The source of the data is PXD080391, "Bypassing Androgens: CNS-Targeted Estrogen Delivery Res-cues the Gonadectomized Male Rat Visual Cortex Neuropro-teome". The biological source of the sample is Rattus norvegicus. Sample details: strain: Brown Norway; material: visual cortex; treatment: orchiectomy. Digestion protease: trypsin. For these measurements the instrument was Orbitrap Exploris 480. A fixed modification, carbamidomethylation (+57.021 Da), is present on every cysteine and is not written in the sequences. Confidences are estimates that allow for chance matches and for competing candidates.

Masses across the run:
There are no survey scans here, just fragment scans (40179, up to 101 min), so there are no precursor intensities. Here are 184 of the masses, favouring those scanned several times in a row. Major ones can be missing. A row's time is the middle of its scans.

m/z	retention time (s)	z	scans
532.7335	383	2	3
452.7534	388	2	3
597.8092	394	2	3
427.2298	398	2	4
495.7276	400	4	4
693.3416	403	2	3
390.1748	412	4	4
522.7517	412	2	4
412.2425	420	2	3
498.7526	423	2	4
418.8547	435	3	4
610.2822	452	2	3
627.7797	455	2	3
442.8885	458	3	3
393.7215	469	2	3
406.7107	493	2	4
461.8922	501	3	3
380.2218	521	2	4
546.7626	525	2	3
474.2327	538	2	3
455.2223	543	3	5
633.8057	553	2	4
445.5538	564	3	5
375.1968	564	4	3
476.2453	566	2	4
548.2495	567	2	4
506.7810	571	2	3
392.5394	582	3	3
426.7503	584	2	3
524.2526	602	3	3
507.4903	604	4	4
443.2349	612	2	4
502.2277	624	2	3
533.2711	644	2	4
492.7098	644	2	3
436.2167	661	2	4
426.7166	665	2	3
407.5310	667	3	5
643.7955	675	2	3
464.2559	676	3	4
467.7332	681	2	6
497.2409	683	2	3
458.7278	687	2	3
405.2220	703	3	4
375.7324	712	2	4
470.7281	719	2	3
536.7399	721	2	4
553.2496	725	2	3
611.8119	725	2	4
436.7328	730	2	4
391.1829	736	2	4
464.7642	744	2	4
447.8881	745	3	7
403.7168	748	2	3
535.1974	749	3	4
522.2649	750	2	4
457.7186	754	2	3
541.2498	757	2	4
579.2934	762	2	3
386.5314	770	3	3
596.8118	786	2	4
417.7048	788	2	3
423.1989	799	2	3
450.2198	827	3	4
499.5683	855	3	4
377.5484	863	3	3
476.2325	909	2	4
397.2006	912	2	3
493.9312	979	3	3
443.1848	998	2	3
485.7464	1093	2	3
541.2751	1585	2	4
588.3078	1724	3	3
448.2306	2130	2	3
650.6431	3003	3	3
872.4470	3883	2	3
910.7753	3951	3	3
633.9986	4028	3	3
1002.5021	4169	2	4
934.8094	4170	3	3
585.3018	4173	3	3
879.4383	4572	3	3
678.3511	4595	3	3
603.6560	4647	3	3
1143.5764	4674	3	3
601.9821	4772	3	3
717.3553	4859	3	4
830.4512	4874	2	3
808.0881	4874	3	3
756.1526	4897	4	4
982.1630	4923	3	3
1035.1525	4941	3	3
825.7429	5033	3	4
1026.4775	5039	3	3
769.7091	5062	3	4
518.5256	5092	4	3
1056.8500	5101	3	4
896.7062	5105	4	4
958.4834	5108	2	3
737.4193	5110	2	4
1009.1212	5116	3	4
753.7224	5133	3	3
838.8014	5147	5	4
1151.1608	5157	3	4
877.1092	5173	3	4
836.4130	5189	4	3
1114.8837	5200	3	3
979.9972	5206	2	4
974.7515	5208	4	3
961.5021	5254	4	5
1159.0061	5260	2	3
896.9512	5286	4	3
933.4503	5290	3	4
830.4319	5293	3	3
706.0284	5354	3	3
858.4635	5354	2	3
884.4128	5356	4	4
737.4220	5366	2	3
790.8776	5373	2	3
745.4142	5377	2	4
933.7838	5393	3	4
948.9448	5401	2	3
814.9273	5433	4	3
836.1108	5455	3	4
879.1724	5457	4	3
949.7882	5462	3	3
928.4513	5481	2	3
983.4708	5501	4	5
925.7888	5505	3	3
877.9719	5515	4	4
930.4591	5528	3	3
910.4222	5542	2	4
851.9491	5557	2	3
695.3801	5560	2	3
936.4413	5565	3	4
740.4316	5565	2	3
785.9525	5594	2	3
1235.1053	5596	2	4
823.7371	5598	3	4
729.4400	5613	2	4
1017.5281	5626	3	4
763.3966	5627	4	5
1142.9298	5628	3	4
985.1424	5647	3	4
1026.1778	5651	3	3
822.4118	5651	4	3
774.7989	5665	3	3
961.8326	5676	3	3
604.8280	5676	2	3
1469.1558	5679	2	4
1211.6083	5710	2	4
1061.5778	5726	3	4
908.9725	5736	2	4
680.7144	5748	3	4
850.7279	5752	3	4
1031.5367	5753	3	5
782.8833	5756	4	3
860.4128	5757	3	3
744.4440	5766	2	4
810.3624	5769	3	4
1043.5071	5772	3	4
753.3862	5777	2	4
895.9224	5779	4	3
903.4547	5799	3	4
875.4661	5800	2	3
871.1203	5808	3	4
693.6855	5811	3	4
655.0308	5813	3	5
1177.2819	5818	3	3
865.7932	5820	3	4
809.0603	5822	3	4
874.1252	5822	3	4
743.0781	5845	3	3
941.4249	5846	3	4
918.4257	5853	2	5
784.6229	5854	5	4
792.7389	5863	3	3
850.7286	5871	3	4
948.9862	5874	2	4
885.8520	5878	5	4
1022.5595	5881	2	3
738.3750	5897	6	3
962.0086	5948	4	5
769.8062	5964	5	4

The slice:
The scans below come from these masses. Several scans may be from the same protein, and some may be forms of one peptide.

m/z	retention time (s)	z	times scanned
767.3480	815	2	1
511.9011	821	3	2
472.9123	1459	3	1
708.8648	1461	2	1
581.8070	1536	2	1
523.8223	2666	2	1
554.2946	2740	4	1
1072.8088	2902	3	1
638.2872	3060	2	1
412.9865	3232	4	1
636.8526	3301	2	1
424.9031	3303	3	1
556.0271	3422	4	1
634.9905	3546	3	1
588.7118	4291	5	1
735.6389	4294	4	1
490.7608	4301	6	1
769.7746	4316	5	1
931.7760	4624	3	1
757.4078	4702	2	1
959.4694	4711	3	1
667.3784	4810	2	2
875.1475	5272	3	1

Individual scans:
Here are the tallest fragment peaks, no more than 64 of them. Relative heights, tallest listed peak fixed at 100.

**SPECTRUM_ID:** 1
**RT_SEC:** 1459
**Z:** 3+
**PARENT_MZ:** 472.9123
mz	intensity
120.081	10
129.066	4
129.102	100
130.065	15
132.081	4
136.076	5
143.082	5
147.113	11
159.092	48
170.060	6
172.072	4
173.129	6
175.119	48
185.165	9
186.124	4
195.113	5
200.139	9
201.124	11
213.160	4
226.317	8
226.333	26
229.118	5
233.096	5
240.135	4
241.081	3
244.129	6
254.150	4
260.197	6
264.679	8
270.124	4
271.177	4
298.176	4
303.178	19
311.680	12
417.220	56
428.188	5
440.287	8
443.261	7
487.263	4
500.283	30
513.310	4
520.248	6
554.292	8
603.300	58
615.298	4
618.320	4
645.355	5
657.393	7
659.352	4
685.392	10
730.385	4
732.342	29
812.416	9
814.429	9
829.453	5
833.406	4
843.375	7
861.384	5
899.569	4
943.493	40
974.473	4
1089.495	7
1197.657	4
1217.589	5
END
Best match: AKKDLEEWNQR, probability 99%
From: Clathrin light chain B (Cltb, P08082)
Fragment annotation:
mz,ion
159.092,Imm-W
175.119,y1
200.139,b2
201.124,int DL-CO
229.118,int DL
244.129,int KD
303.178,y2
417.220,y3
443.261,b4
603.300,y4
657.393,a6
685.392,b6
732.342,y5
814.429,b7
843.375,y6-H2O
861.384,y6
974.473,y7
1089.495,y8
1217.589,y9

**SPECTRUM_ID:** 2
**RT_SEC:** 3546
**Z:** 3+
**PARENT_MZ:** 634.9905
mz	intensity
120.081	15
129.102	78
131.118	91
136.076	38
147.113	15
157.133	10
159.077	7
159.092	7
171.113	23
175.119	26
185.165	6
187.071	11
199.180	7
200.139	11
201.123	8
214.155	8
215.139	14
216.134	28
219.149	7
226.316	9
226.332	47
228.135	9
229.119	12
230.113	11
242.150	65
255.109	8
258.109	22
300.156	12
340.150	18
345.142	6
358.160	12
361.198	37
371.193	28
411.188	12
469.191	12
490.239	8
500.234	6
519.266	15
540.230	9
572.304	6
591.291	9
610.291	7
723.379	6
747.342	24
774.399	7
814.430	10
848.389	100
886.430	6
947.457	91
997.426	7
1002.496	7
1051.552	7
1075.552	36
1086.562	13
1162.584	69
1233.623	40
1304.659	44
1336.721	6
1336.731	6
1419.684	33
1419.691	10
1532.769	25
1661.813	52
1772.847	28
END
Best match: LQELDAASKVTEQEWR, probability 99%
From: Clathrin light chain B (Cltb, P08082)
Fragment annotation:
mz,ion
159.077,int AS
159.092,Imm-W
175.119,y1
187.071,int DA
201.123,int VT
214.155,a2
216.134,int SK
229.119,int LD
230.113,int AAS
242.150,b2
258.109,int QE
300.156,int LDA
340.150,int ELD-H2O
345.142,int DAAS
358.160,int ELD
361.198,y2
371.193,b3
490.239,y3
747.342,y5
848.389,y6
886.430,y15-H2O²⁺
947.457,y7
1075.552,y8
1162.584,y9
1233.623,y10
1304.659,y11
1419.684,y12
1532.769,y13
1661.813,y14
1772.847,y15-NH3

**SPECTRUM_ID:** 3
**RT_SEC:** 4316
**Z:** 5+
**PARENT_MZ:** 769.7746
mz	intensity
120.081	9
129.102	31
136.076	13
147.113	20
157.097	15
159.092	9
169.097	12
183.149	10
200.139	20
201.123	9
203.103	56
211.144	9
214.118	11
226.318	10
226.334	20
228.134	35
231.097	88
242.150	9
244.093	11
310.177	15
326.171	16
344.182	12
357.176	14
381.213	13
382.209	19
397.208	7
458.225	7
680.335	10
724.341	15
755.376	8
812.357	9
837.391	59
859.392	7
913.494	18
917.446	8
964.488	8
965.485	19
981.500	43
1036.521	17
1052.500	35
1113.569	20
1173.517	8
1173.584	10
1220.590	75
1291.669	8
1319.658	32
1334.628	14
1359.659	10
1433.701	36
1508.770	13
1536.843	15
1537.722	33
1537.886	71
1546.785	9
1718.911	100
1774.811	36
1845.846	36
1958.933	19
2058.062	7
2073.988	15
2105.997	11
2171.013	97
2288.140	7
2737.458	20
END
Best match: SPSPTVHASSTPAVNIQPDIAGGWDWHAKPGGFGMGSK, probability 90%
From: Auxilin (Dnajc6, A0A8I6AMT9)
Fragment annotation:
mz,ion
120.081,Imm-F
129.102,y1-H2O
147.113,y1
157.097,a2
159.092,Imm-W
169.097,int PA
200.139,int AK
201.123,int TV
214.118,int VN
228.134,int NI
242.150,int IQ
326.171,int PDI
357.176,int STPA
382.209,int PAVN
397.208,int PDIA
680.335,y13²⁺
724.341,y21³⁺
837.391,y9
859.392,y16²⁺
965.485,y10
1036.521,y11
1052.500,b11
1173.584,y12
1220.590,b13
1291.669,a14
1319.658,b14
1359.659,y13
1433.701,b15
1546.785,b16
1774.811,y17
1845.846,y18
1958.933,y19
2171.013,y21

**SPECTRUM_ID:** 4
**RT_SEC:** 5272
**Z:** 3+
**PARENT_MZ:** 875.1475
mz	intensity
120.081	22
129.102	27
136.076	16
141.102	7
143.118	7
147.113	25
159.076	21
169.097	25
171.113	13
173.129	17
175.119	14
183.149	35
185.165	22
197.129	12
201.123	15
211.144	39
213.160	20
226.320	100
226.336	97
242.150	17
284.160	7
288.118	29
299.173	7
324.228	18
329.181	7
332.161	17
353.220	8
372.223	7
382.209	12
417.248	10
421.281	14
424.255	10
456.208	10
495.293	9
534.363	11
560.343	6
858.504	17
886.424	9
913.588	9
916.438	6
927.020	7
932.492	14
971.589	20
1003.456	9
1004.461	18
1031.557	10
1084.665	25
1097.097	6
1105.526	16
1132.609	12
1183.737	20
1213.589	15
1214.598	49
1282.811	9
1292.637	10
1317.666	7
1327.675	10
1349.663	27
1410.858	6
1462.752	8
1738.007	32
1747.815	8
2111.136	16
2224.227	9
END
Best match: LGAASLGSNDPETQVVLINAIKDVAK, probability 99%
From: Talin 2 (Tln2, D3ZA84)
Fragment annotation:
mz,ion
129.102,y1-H2O
143.118,a2
147.113,y1
171.113,b2
201.123,y2-NH3
242.150,b3
299.173,int INA
329.181,int TQV
382.209,b5-H2O
456.208,int PETQ
495.293,b6-H2O
560.343,y5
858.504,y8
886.424,b10
927.020,y17²⁺
971.589,y9
1084.665,y10
1183.737,y11
1282.811,y12
1410.858,y13
1738.007,y16
2111.136,y20
2224.227,y21
Probably mixed in: SAELGCTVDEVESLIK, charge 2, m/z 875.43; its peaks: b2 159.076, b3 288.118, y8 932.492, y9 1031.557, y10 1132.609, y11 1292.637, y12 1349.663, y13 1462.752

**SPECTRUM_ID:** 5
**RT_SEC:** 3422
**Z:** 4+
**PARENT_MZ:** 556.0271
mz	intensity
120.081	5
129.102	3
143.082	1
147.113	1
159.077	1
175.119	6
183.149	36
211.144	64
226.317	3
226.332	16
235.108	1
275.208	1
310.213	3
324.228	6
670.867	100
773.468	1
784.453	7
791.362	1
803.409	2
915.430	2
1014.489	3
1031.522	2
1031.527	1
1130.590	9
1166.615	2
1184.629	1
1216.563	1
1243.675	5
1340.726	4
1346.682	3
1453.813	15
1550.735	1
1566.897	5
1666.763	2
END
Best match: AADFEDLLSSQGFNAHKDKK, probability 60%; something unlisted, probability 40%
From: Auxilin (Dnajc6, A0A8I6AMT9), if the peptide is right
Fragment annotation:
mz,ion
120.081,Imm-F
129.102,y1-H2O
143.082,b2
147.113,y1
275.208,y2
1216.563,b12-H2O
1346.682,y12

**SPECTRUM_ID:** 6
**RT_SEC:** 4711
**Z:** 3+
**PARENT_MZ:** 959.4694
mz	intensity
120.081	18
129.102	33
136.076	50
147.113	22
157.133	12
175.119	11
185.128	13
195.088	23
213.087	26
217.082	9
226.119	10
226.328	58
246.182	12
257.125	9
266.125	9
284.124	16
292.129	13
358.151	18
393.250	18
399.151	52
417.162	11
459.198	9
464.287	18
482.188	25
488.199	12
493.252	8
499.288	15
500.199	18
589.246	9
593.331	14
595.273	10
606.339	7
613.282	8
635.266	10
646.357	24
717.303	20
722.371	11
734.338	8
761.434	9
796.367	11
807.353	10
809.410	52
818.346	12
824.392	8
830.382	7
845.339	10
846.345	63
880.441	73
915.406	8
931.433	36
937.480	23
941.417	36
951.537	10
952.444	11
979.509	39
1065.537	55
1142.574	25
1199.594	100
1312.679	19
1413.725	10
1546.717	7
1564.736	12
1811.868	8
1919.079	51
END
Best match: IADKAFYQQPDADTIGYVASEEAFVK, probability 99%
From: Clathrin light chain B (Cltb, P08082)
Fragment annotation:
mz,ion
120.081,Imm-F
129.102,y1-H2O
136.076,Imm-Y
147.113,y1
157.133,a2
185.128,b2
213.087,int PD
217.082,int DT
226.119,int QP
246.182,y2
257.125,int QQ
284.124,int PDA
292.129,int YQ
393.250,y3
399.151,int PDAD
417.162,int ASEE
464.287,y4
499.288,b5
500.199,int PDADT
593.331,y5
613.282,int PDADTI
646.357,b6
722.371,y6
880.441,y8
937.480,b8
979.509,y9
1065.537,b9
1142.574,y10
1199.594,y11
1312.679,y12
1413.725,y13
1546.717,b14-H2O
1564.736,b14
1811.868,y17

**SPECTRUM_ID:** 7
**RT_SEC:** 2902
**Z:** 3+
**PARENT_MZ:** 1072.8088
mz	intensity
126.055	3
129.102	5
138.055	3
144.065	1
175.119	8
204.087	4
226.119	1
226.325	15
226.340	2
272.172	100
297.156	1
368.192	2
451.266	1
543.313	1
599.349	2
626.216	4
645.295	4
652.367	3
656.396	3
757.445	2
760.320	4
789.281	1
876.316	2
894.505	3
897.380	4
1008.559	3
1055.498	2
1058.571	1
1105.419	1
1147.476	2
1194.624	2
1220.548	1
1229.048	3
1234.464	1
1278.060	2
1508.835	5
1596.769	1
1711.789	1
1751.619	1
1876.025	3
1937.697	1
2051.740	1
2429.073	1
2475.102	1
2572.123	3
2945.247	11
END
Best match: no peptide assigned

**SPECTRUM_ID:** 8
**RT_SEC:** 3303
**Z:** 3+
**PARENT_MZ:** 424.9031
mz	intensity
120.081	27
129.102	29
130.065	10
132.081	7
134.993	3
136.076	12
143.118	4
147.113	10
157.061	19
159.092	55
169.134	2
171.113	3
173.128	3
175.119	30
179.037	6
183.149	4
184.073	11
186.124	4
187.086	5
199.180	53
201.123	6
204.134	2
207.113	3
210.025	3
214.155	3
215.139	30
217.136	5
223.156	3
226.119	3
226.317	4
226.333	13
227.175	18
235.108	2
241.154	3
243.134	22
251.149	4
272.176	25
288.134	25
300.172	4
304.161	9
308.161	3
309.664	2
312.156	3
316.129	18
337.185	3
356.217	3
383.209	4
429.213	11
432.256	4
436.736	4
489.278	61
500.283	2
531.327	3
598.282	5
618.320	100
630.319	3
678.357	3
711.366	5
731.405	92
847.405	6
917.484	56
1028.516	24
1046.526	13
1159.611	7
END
Best match: ILEWIEGKER, probability 99%
From: Auxilin (Dnajc6, A0A8I6AMT9)
Fragment annotation:
mz,ion
159.092,Imm-W
175.119,y1
186.124,int GK
199.180,a2
215.139,int LE-CO
227.175,b2
243.134,int LE
272.176,int WI-CO
288.134,int EW-CO
300.172,int WI
304.161,y2
309.664,y5²⁺
316.129,int EW
356.217,b3
429.213,int LEW
432.256,y3
489.278,y4
618.320,y5
731.405,y6
917.484,y7
1028.516,y8-H2O
1046.526,y8
1159.611,y9

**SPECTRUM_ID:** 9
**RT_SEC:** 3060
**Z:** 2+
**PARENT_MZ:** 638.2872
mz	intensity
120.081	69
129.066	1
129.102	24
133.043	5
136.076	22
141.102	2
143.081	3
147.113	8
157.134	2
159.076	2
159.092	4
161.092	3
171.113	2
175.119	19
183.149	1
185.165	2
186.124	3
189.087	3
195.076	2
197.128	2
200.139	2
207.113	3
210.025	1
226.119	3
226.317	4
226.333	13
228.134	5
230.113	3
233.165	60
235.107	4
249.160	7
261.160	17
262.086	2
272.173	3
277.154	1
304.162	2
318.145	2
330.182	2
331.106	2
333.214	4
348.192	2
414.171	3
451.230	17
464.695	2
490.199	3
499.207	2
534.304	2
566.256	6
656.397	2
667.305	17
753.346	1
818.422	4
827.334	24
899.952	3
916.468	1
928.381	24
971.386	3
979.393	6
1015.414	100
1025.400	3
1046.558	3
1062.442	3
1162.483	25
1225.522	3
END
Best match: IFSTCTDFER, probability 99%
From: Auxilin (Dnajc6, A0A8I6AMT9)
Fragment annotation:
mz,ion
120.081,Imm-F
133.043,Imm-C(cam)
161.092,int ST-CO
175.119,y1
189.087,int ST
207.113,int FS-CO
233.165,a2
235.107,int FS
261.160,b2
262.086,int TC
304.162,y2
330.182,b3-H2O
348.192,b3
414.171,y6²⁺
451.230,y3
464.695,y7²⁺
499.207,y8-H2O²⁺
566.256,y4
667.305,y5
827.334,y6
928.381,y7
1015.414,y8
1162.483,y9

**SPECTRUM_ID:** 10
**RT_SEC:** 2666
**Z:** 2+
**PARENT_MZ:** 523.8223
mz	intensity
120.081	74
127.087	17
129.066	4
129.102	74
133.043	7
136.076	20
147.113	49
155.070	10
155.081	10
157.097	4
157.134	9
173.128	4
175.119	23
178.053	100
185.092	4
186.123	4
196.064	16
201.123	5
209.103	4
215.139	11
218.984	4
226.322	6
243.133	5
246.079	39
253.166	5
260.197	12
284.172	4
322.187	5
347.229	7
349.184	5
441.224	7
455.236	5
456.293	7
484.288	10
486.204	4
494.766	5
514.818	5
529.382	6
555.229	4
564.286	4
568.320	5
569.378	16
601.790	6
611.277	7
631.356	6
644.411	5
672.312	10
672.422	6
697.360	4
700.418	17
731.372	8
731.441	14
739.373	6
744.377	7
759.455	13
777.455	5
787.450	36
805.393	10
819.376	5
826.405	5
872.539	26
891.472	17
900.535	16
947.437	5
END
Best match: LRSVLMSLK, probability 99%
From: Clathrin light chain B (Cltb, P08082)
Fragment annotation:
mz,ion
129.102,y1-H2O
147.113,y1
253.166,b2-NH3
260.197,y2
347.229,y3
456.293,b4
514.818,p-H2O²⁺
569.378,b5
672.422,a6
700.418,b6
759.455,a7
777.455,y7
787.450,b7
872.539,a8
900.535,b8

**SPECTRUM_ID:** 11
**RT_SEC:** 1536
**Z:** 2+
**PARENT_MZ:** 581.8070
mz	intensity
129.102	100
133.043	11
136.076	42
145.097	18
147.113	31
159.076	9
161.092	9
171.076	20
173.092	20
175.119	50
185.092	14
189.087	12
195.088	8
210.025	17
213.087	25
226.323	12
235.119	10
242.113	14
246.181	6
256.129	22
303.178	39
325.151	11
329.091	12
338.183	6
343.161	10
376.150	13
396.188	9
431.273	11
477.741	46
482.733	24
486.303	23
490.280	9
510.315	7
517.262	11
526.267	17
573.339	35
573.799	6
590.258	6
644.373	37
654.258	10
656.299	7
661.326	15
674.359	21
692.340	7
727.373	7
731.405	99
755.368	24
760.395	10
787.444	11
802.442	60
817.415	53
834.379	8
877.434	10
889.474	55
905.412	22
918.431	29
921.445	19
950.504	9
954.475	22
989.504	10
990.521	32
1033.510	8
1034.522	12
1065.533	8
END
Best match: ATTSASASPTLR, probability 99%
From: Auxilin (Dnajc6, A0A8I6AMT9)
Fragment annotation:
mz,ion
145.097,a2
173.092,b2
175.119,y1
256.129,b3-H2O
343.161,b4-H2O
486.303,y4
573.339,y5
644.373,y6
731.405,y7
802.442,y8
889.474,y9
990.521,y10

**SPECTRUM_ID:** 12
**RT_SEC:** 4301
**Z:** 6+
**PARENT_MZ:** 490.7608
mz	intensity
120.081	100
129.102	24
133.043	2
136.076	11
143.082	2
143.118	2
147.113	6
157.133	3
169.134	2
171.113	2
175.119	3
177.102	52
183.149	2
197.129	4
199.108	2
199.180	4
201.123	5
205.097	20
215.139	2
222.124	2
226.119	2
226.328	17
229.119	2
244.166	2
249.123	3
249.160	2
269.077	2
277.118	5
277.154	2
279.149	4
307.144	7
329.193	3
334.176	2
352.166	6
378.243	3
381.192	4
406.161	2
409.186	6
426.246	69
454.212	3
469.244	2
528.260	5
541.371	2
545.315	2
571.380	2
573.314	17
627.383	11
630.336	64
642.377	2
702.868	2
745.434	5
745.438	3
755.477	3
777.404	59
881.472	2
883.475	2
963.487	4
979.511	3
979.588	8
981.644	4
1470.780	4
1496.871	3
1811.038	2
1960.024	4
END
Best match: YLGYMCDLLADKPYRPHFKPLTIK, probability 90%
From: Auxilin (Dnajc6, A0A8I6AMT9)
Fragment annotation:
mz,ion
120.081,Imm-F
129.102,y1-H2O
133.043,Imm-C(cam)
136.076,Imm-Y
147.113,y1
249.160,a2
277.154,b2
334.176,b3
545.315,int KPYR
571.380,y5
1496.871,y12
1811.038,y15

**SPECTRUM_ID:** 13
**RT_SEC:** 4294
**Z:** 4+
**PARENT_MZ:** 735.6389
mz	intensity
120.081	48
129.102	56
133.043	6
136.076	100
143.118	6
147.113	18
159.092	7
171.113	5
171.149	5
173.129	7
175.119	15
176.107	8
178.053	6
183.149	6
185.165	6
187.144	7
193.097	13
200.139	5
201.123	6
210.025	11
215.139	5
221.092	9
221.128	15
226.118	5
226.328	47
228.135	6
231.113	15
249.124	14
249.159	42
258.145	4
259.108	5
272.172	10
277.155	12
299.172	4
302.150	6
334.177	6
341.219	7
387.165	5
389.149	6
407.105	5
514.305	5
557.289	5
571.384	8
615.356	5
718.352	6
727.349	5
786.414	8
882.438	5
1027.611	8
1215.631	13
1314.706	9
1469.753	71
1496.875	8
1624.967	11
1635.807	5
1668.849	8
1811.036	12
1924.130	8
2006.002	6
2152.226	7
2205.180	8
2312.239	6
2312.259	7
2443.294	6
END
The same neutral mass as scan 12, in a different charge state and at about the same time. Recurring here: scan 12's b2, b3, y1, y5, y12 and y15.
Best match: YLGYMCDLLADKPYRPHFKPLTIK, probability 90%
From: Auxilin (Dnajc6, A0A8I6AMT9)
Fragment annotation:
mz,ion
120.081,Imm-F
129.102,y1-H2O
133.043,Imm-C(cam)
136.076,Imm-Y
147.113,y1
249.159,a2
277.155,b2
334.177,b3
389.149,int CDL
407.105,int MCD
571.384,y5
1496.875,y12
1624.967,y13
1811.036,y15
1924.130,y16
2152.226,y18
2312.259,y19
2443.294,y20

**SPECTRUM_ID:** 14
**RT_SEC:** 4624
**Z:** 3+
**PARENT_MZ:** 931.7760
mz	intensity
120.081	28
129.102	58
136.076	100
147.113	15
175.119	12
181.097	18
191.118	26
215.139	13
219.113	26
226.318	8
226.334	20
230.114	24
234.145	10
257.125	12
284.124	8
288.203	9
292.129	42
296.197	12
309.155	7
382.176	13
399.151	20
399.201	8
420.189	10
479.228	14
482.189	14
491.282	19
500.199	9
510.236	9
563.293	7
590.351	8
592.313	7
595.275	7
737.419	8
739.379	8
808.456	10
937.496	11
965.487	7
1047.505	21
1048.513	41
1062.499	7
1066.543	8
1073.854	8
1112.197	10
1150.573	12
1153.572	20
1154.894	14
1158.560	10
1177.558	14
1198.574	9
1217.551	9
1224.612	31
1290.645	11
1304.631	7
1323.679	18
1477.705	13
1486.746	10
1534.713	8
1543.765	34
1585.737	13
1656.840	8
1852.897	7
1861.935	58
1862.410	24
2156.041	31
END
Best match: AFYQQPDADTIGYVASEEAFVKESK, probability 99%
From: Clathrin light chain B (Cltb, P08082)
Fragment annotation:
mz,ion
120.081,Imm-F
129.102,y1-H2O
136.076,Imm-Y
147.113,y1
191.118,a2
215.139,int TI
219.113,b2
234.145,y2
257.125,int QQ
284.124,int PDA
292.129,int YQ
382.176,b3
399.151,int PDAD
420.189,int YQQ
491.282,y4
500.199,int PDADT
510.236,b4
590.351,y5
737.419,y6
808.456,y7
937.496,y8
1066.543,y9
1153.572,y10
1224.612,y11
1323.679,y12
1486.746,y13
1543.765,y14
1656.840,y15
2156.041,y20

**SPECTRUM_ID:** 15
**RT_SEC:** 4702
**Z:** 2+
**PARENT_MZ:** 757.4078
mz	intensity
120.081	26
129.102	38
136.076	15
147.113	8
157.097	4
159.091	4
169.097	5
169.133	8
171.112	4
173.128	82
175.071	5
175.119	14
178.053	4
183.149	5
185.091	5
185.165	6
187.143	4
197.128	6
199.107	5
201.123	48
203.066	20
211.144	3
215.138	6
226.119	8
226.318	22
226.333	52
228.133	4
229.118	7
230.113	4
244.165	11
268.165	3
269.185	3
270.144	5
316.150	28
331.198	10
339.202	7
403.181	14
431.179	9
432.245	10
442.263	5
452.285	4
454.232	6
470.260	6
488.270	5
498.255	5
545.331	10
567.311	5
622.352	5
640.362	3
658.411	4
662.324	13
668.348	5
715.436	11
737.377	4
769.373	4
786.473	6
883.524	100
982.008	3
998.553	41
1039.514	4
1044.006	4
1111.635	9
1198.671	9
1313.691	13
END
Best match: SLDSLDPAGLLTSPK, probability 99%
From: Disks large-associated protein 1 (Dlgap1, P97836)
Fragment annotation:
mz,ion
129.102,y1-H2O
147.113,y1
157.097,int SP-CO
169.097,int PA
171.112,int GL
173.128,a2
175.071,int DS-CO
185.091,int SP
187.143,int LT-CO
197.128,int LT-H2O
201.123,b2
203.066,int DS
215.138,int LT
226.119,int PAG
229.118,int LD
244.165,y2
316.150,b3
331.198,y3
339.202,int PAGL
403.181,b4
431.179,int DSLD
432.245,y4
442.263,y9²⁺
452.285,int PAGLL
498.255,b5-H2O
545.331,y5
658.411,y6
715.436,y7
786.473,y8
883.524,y9
998.553,y10
1111.635,y11
1198.671,y12
1313.691,y13

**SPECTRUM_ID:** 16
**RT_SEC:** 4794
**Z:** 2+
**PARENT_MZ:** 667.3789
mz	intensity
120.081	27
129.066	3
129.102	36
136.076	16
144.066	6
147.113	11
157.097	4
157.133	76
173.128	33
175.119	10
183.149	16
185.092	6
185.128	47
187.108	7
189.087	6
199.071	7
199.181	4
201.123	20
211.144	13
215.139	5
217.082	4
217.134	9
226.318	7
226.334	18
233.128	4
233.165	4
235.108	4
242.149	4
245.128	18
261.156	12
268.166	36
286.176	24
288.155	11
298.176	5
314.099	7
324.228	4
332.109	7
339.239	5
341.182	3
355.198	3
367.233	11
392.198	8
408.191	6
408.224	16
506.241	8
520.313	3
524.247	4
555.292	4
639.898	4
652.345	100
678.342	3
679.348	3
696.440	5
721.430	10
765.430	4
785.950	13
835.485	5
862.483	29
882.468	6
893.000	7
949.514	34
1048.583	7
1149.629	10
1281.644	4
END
Best match: AITVSPIPFFNK, probability 99%
From: Auxilin (Dnajc6, A0A8I6AMT9)
Fragment annotation:
mz,ion
120.081,Imm-F
129.102,y1-H2O
147.113,y1
157.097,int SP-CO
157.133,a2
173.128,int TV-CO
183.149,int PI-CO
185.092,int SP
185.128,b2
187.108,int VS
201.123,int TV
211.144,int PI
215.139,int IT
217.134,int PF-CO
245.128,int PF
261.156,y2
268.166,b3-H2O
286.176,b3
288.155,int TVS
298.176,int SPI
367.233,b4-H2O
392.198,int PFF
408.224,y3
506.241,int PFFN
555.292,y4
652.345,y5
765.430,y6
862.483,y7
949.514,y8
1048.583,y9
1149.629,y10

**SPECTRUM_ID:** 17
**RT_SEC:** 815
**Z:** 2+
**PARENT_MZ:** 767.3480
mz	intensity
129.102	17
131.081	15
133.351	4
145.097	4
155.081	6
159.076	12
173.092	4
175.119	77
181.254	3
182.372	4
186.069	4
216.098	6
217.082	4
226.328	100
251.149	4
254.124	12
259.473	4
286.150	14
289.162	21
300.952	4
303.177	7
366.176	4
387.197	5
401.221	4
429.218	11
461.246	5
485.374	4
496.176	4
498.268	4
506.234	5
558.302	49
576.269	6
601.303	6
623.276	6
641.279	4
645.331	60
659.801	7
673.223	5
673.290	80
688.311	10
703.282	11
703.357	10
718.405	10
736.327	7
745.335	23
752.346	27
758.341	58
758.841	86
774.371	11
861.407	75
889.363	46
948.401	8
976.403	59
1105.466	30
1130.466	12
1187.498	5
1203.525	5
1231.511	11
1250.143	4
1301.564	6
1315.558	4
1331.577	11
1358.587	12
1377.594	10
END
Best match: SAGGREDSESPGTQR, probability 99%
From: Jupiter microtubule associated homolog 1 (Jpt1, Q6AXU6)
Fragment annotation:
mz,ion
131.081,a2
155.081,int PG
159.076,b2
175.119,y1
216.098,b3
217.082,int SE
286.150,y2-NH3
303.177,y2
387.197,y3-NH3
429.218,b5
461.246,y4
558.302,y5
645.331,y6
659.801,y12²⁺
673.290,b7
688.311,y13²⁺
758.341,p-H2O²⁺
758.841,p-NH3²⁺
774.371,y7
861.407,y8
889.363,b9
948.401,a10
976.403,b10
1105.466,y10
1130.466,b12
1203.525,a13
1231.511,b13
1301.564,y12-NH3
1358.587,y13-NH3

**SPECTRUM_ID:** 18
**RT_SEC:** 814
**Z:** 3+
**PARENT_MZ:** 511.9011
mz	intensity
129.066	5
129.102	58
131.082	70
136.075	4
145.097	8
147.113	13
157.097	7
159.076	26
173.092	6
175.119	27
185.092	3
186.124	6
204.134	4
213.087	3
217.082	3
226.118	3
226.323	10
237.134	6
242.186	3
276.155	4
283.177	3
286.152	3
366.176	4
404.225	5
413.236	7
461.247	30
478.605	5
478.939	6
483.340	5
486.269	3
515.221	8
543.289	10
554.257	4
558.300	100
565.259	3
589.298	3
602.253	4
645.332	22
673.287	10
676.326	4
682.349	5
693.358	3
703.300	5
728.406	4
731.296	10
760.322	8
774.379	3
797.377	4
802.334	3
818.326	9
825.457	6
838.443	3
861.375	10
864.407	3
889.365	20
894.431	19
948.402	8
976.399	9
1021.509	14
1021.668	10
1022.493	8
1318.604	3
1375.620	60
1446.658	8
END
The same neutral mass as scan 17, in a different charge state and at about the same time. Shared peaks include that scan's b7, b9, b10, y1, y4, y5, y6 and y7.
Best match: SAGGREDSESPGTQR, probability 99%
From: Jupiter microtubule associated homolog 1 (Jpt1, Q6AXU6)
Fragment annotation:
mz,ion
129.066,int AG
131.082,a2
157.097,int SP-CO
159.076,b2
175.119,y1
185.092,int SP
217.082,int SE
286.152,y2-NH3
404.225,y3
461.247,y4
558.300,y5
645.332,y6
673.287,b7
760.322,b8
774.379,y7
861.375,a9
889.365,b9
948.402,a10
976.399,b10
1318.604,y12
1375.620,y13
1446.658,y14

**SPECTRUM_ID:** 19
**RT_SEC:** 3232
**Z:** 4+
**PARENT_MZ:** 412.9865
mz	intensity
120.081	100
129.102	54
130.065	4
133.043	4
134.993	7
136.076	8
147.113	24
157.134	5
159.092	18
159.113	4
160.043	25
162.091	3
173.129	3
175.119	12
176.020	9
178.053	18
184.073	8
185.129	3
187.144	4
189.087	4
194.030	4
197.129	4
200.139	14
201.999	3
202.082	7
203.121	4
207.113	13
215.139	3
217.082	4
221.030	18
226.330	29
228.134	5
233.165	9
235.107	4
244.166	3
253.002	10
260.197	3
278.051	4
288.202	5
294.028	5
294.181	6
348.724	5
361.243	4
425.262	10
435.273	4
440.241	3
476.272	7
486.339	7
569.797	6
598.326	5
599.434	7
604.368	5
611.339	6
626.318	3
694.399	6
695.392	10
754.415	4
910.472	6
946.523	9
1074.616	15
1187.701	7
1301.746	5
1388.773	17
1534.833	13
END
Best match: LFSNLKDNLKDTLK, probability 99%
From: Auxilin (Dnajc6, A0A8I6AMT9)
Fragment annotation:
mz,ion
120.081,Imm-F
129.102,y1-H2O
147.113,y1
233.165,a2
260.197,y2
361.243,y3
476.272,y4
604.368,y5
946.523,y8
1074.616,y9
1187.701,y10
1301.746,y11
1388.773,y12

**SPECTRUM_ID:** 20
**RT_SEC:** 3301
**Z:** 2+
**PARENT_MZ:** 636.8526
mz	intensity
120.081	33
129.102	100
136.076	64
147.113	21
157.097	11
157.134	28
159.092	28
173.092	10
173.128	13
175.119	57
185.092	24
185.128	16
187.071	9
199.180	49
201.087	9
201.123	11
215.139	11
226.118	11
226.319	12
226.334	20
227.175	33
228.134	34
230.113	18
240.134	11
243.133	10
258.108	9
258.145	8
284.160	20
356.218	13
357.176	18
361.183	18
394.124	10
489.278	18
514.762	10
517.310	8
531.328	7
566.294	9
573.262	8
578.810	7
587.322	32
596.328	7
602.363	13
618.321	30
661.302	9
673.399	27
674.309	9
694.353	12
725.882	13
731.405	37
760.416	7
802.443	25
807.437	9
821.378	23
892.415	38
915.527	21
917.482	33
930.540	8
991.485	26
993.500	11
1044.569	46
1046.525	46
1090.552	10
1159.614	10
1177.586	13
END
Same neutral mass as scan 8, in a different charge state and at about the same time. Recurring here: that scan's b3, y1, y4, y5, y6, y7, y8 and y9.
Best match: ILEWIEGKER, probability 98%
From: Auxilin (Dnajc6, A0A8I6AMT9)
Fragment annotation:
mz,ion
159.092,Imm-W
175.119,y1
199.180,a2
227.175,b2
356.218,b3
489.278,y4
514.762,y8-H2O²⁺
618.321,y5
731.405,y6
917.482,y7
1046.525,y8
1159.614,y9

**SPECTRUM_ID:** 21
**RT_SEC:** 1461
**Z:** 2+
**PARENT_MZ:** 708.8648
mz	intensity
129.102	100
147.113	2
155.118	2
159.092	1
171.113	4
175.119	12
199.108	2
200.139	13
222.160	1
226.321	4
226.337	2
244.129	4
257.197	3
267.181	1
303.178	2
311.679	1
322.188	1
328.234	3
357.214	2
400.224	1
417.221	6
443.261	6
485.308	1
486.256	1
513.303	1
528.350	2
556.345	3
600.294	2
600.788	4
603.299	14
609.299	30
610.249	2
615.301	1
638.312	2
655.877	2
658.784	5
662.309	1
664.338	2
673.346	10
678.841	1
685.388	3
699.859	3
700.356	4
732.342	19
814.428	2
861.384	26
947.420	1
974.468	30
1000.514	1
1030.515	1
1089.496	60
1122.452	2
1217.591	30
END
Same neutral mass as scan 1, at another charge and at about the same time. The peaks in common include that scan's y2, y3, y4, y5, y6, y7, y8 and y9.
Best match: AKKDLEEWNQR, probability 99%
From: Clathrin light chain B (Cltb, P08082)
Fragment annotation:
mz,ion
159.092,Imm-W
175.119,y1
200.139,b2
244.129,int KD
257.197,int KK
303.178,y2
328.234,b3
357.214,int KDL
417.221,y3
443.261,b4
485.308,int KKDL
486.256,int KDLE
528.350,a5
556.345,b5
600.294,y9-H2O²⁺
600.788,y9-NH3²⁺
603.299,y4
609.299,y9²⁺
664.338,y10-H2O²⁺
673.346,y10²⁺
685.388,b6
699.859,p-H2O²⁺
700.356,p-NH3²⁺
732.342,y5
814.428,b7
861.384,y6
974.468,y7
1000.514,b8
1089.496,y8
1217.591,y9

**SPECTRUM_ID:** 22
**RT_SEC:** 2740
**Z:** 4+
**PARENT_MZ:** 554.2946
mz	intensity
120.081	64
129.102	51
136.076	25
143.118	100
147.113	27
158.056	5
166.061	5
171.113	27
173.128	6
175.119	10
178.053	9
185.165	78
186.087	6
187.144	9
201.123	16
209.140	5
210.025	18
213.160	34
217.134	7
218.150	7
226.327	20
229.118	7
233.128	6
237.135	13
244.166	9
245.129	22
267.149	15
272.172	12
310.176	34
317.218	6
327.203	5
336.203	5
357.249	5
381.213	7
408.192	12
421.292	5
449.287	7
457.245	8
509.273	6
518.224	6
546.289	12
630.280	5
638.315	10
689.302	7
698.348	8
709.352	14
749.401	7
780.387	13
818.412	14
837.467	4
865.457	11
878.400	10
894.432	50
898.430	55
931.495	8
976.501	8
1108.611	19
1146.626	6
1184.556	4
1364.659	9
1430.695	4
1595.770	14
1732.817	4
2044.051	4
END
Best match: AVLVVHPDKATGQPYEQYAK, probability 99%
From: Auxilin (Dnajc6, A0A8I6AMT9)
Fragment annotation:
mz,ion
129.102,y1-H2O
136.076,Imm-Y
143.118,a2
147.113,y1
171.113,b2
201.123,y2-NH3
218.150,y2
336.203,int VVH
381.213,y3
449.287,int LVVH
509.273,y4
518.224,int QPYE
638.315,y5
898.430,y7
1184.556,y10
1595.770,y14
1732.817,y15
2044.051,y18

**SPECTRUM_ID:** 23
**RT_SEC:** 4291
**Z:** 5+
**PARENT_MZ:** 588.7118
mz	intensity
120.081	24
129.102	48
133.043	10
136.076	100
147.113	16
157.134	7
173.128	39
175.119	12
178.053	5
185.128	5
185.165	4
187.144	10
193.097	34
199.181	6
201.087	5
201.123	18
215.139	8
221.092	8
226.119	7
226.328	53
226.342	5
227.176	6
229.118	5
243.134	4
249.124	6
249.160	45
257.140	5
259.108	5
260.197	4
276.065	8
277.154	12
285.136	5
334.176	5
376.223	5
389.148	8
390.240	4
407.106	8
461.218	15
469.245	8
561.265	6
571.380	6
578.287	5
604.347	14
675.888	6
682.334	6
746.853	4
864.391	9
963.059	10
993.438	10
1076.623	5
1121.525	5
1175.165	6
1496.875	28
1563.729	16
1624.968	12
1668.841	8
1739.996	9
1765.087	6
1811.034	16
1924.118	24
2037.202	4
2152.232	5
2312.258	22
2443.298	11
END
Same neutral mass as scan 12, at another charge and at about the same time. The peaks in common include scan 12's b2, b3, y1, y5, y12 and y15.
Best match: YLGYMCDLLADKPYRPHFKPLTIK, probability 99%
From: Auxilin (Dnajc6, A0A8I6AMT9)
Fragment annotation:
mz,ion
120.081,Imm-F
129.102,y1-H2O
133.043,Imm-C(cam)
136.076,Imm-Y
147.113,y1
157.134,int LA-CO
185.128,int LA
187.144,int LT-CO
193.097,int GY-CO
199.181,int LL-CO
215.139,int LT
221.092,int GY
227.176,int LL
229.118,int DL
249.160,a2
257.140,int HF-CO
260.197,y2
276.065,int CD
277.154,b2
285.136,int HF
334.176,b3
389.148,int CDL
407.106,int MCD
571.380,y5
604.347,y15³⁺
1076.623,y18²⁺
1496.875,y12
1624.968,y13
1739.996,y14
1811.034,y15
1924.118,y16
2037.202,y17
2152.232,y18
2312.258,y19
2443.298,y20
Probably mixed in: SLAEIEKEYEYSFR, charge 3, m/z 588.62; its peaks: y1 175.119, b2 201.123, y6 864.391, y7 993.438, y8 1121.525, y12 1563.729

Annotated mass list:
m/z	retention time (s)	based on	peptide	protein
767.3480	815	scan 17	SAGGREDSESPGTQR	Jpt1
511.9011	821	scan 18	SAGGREDSESPGTQR	Jpt1
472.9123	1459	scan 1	AKKDLEEWNQR	Cltb
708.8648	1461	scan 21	AKKDLEEWNQR	Cltb
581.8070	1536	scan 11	ATTSASASPTLR	Dnajc6
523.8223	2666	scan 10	LRSVLMSLK	Cltb
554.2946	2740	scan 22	AVLVVHPDKATGQPYEQYAK	Dnajc6
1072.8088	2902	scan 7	unassigned	-
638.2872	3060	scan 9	IFSTCTDFER	Dnajc6
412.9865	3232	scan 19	LFSNLKDNLKDTLK	Dnajc6
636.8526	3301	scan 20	ILEWIEGKER	Dnajc6
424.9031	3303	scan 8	ILEWIEGKER	Dnajc6
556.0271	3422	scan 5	AADFEDLLSSQGFNAHKDKK (uncertain)	Dnajc6, if the peptide is right
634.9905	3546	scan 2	LQELDAASKVTEQEWR	Cltb
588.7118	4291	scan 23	YLGYMCDLLADKPYRPHFKPLTIK	Dnajc6
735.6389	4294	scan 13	YLGYMCDLLADKPYRPHFKPLTIK	Dnajc6
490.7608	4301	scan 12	YLGYMCDLLADKPYRPHFKPLTIK	Dnajc6
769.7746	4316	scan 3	SPSPTVHASSTPAVNIQPDIAGGWDWHAKPGGFGMGSK	Dnajc6
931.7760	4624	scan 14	AFYQQPDADTIGYVASEEAFVKESK	Cltb
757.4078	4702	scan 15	SLDSLDPAGLLTSPK	Dlgap1
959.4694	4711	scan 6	IADKAFYQQPDADTIGYVASEEAFVK	Cltb
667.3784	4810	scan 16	AITVSPIPFFNK	Dnajc6
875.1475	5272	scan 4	LGAASLGSNDPETQVVLINAIKDVAK	Tln2

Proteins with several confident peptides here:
- Scans 1, 2, 6, 10, 14 and 21: 5 peptides of Clathrin light chain B (Cltb, P08082). These scans cover residues 114-129, 132-142, 156-184 and 215-223 of its 229 residues.
- Scans 3, 8, 9, 11, 12, 13, 16, 19, 20, 22 and 23: 8 peptides of Auxilin (Dnajc6, A0A8I6AMT9). These scans cover residues 88-101, 266-301, 319-328, 618-629, 671-708, 877-886 and 927-946 of its 968 residues. Scan 5 may belong here too.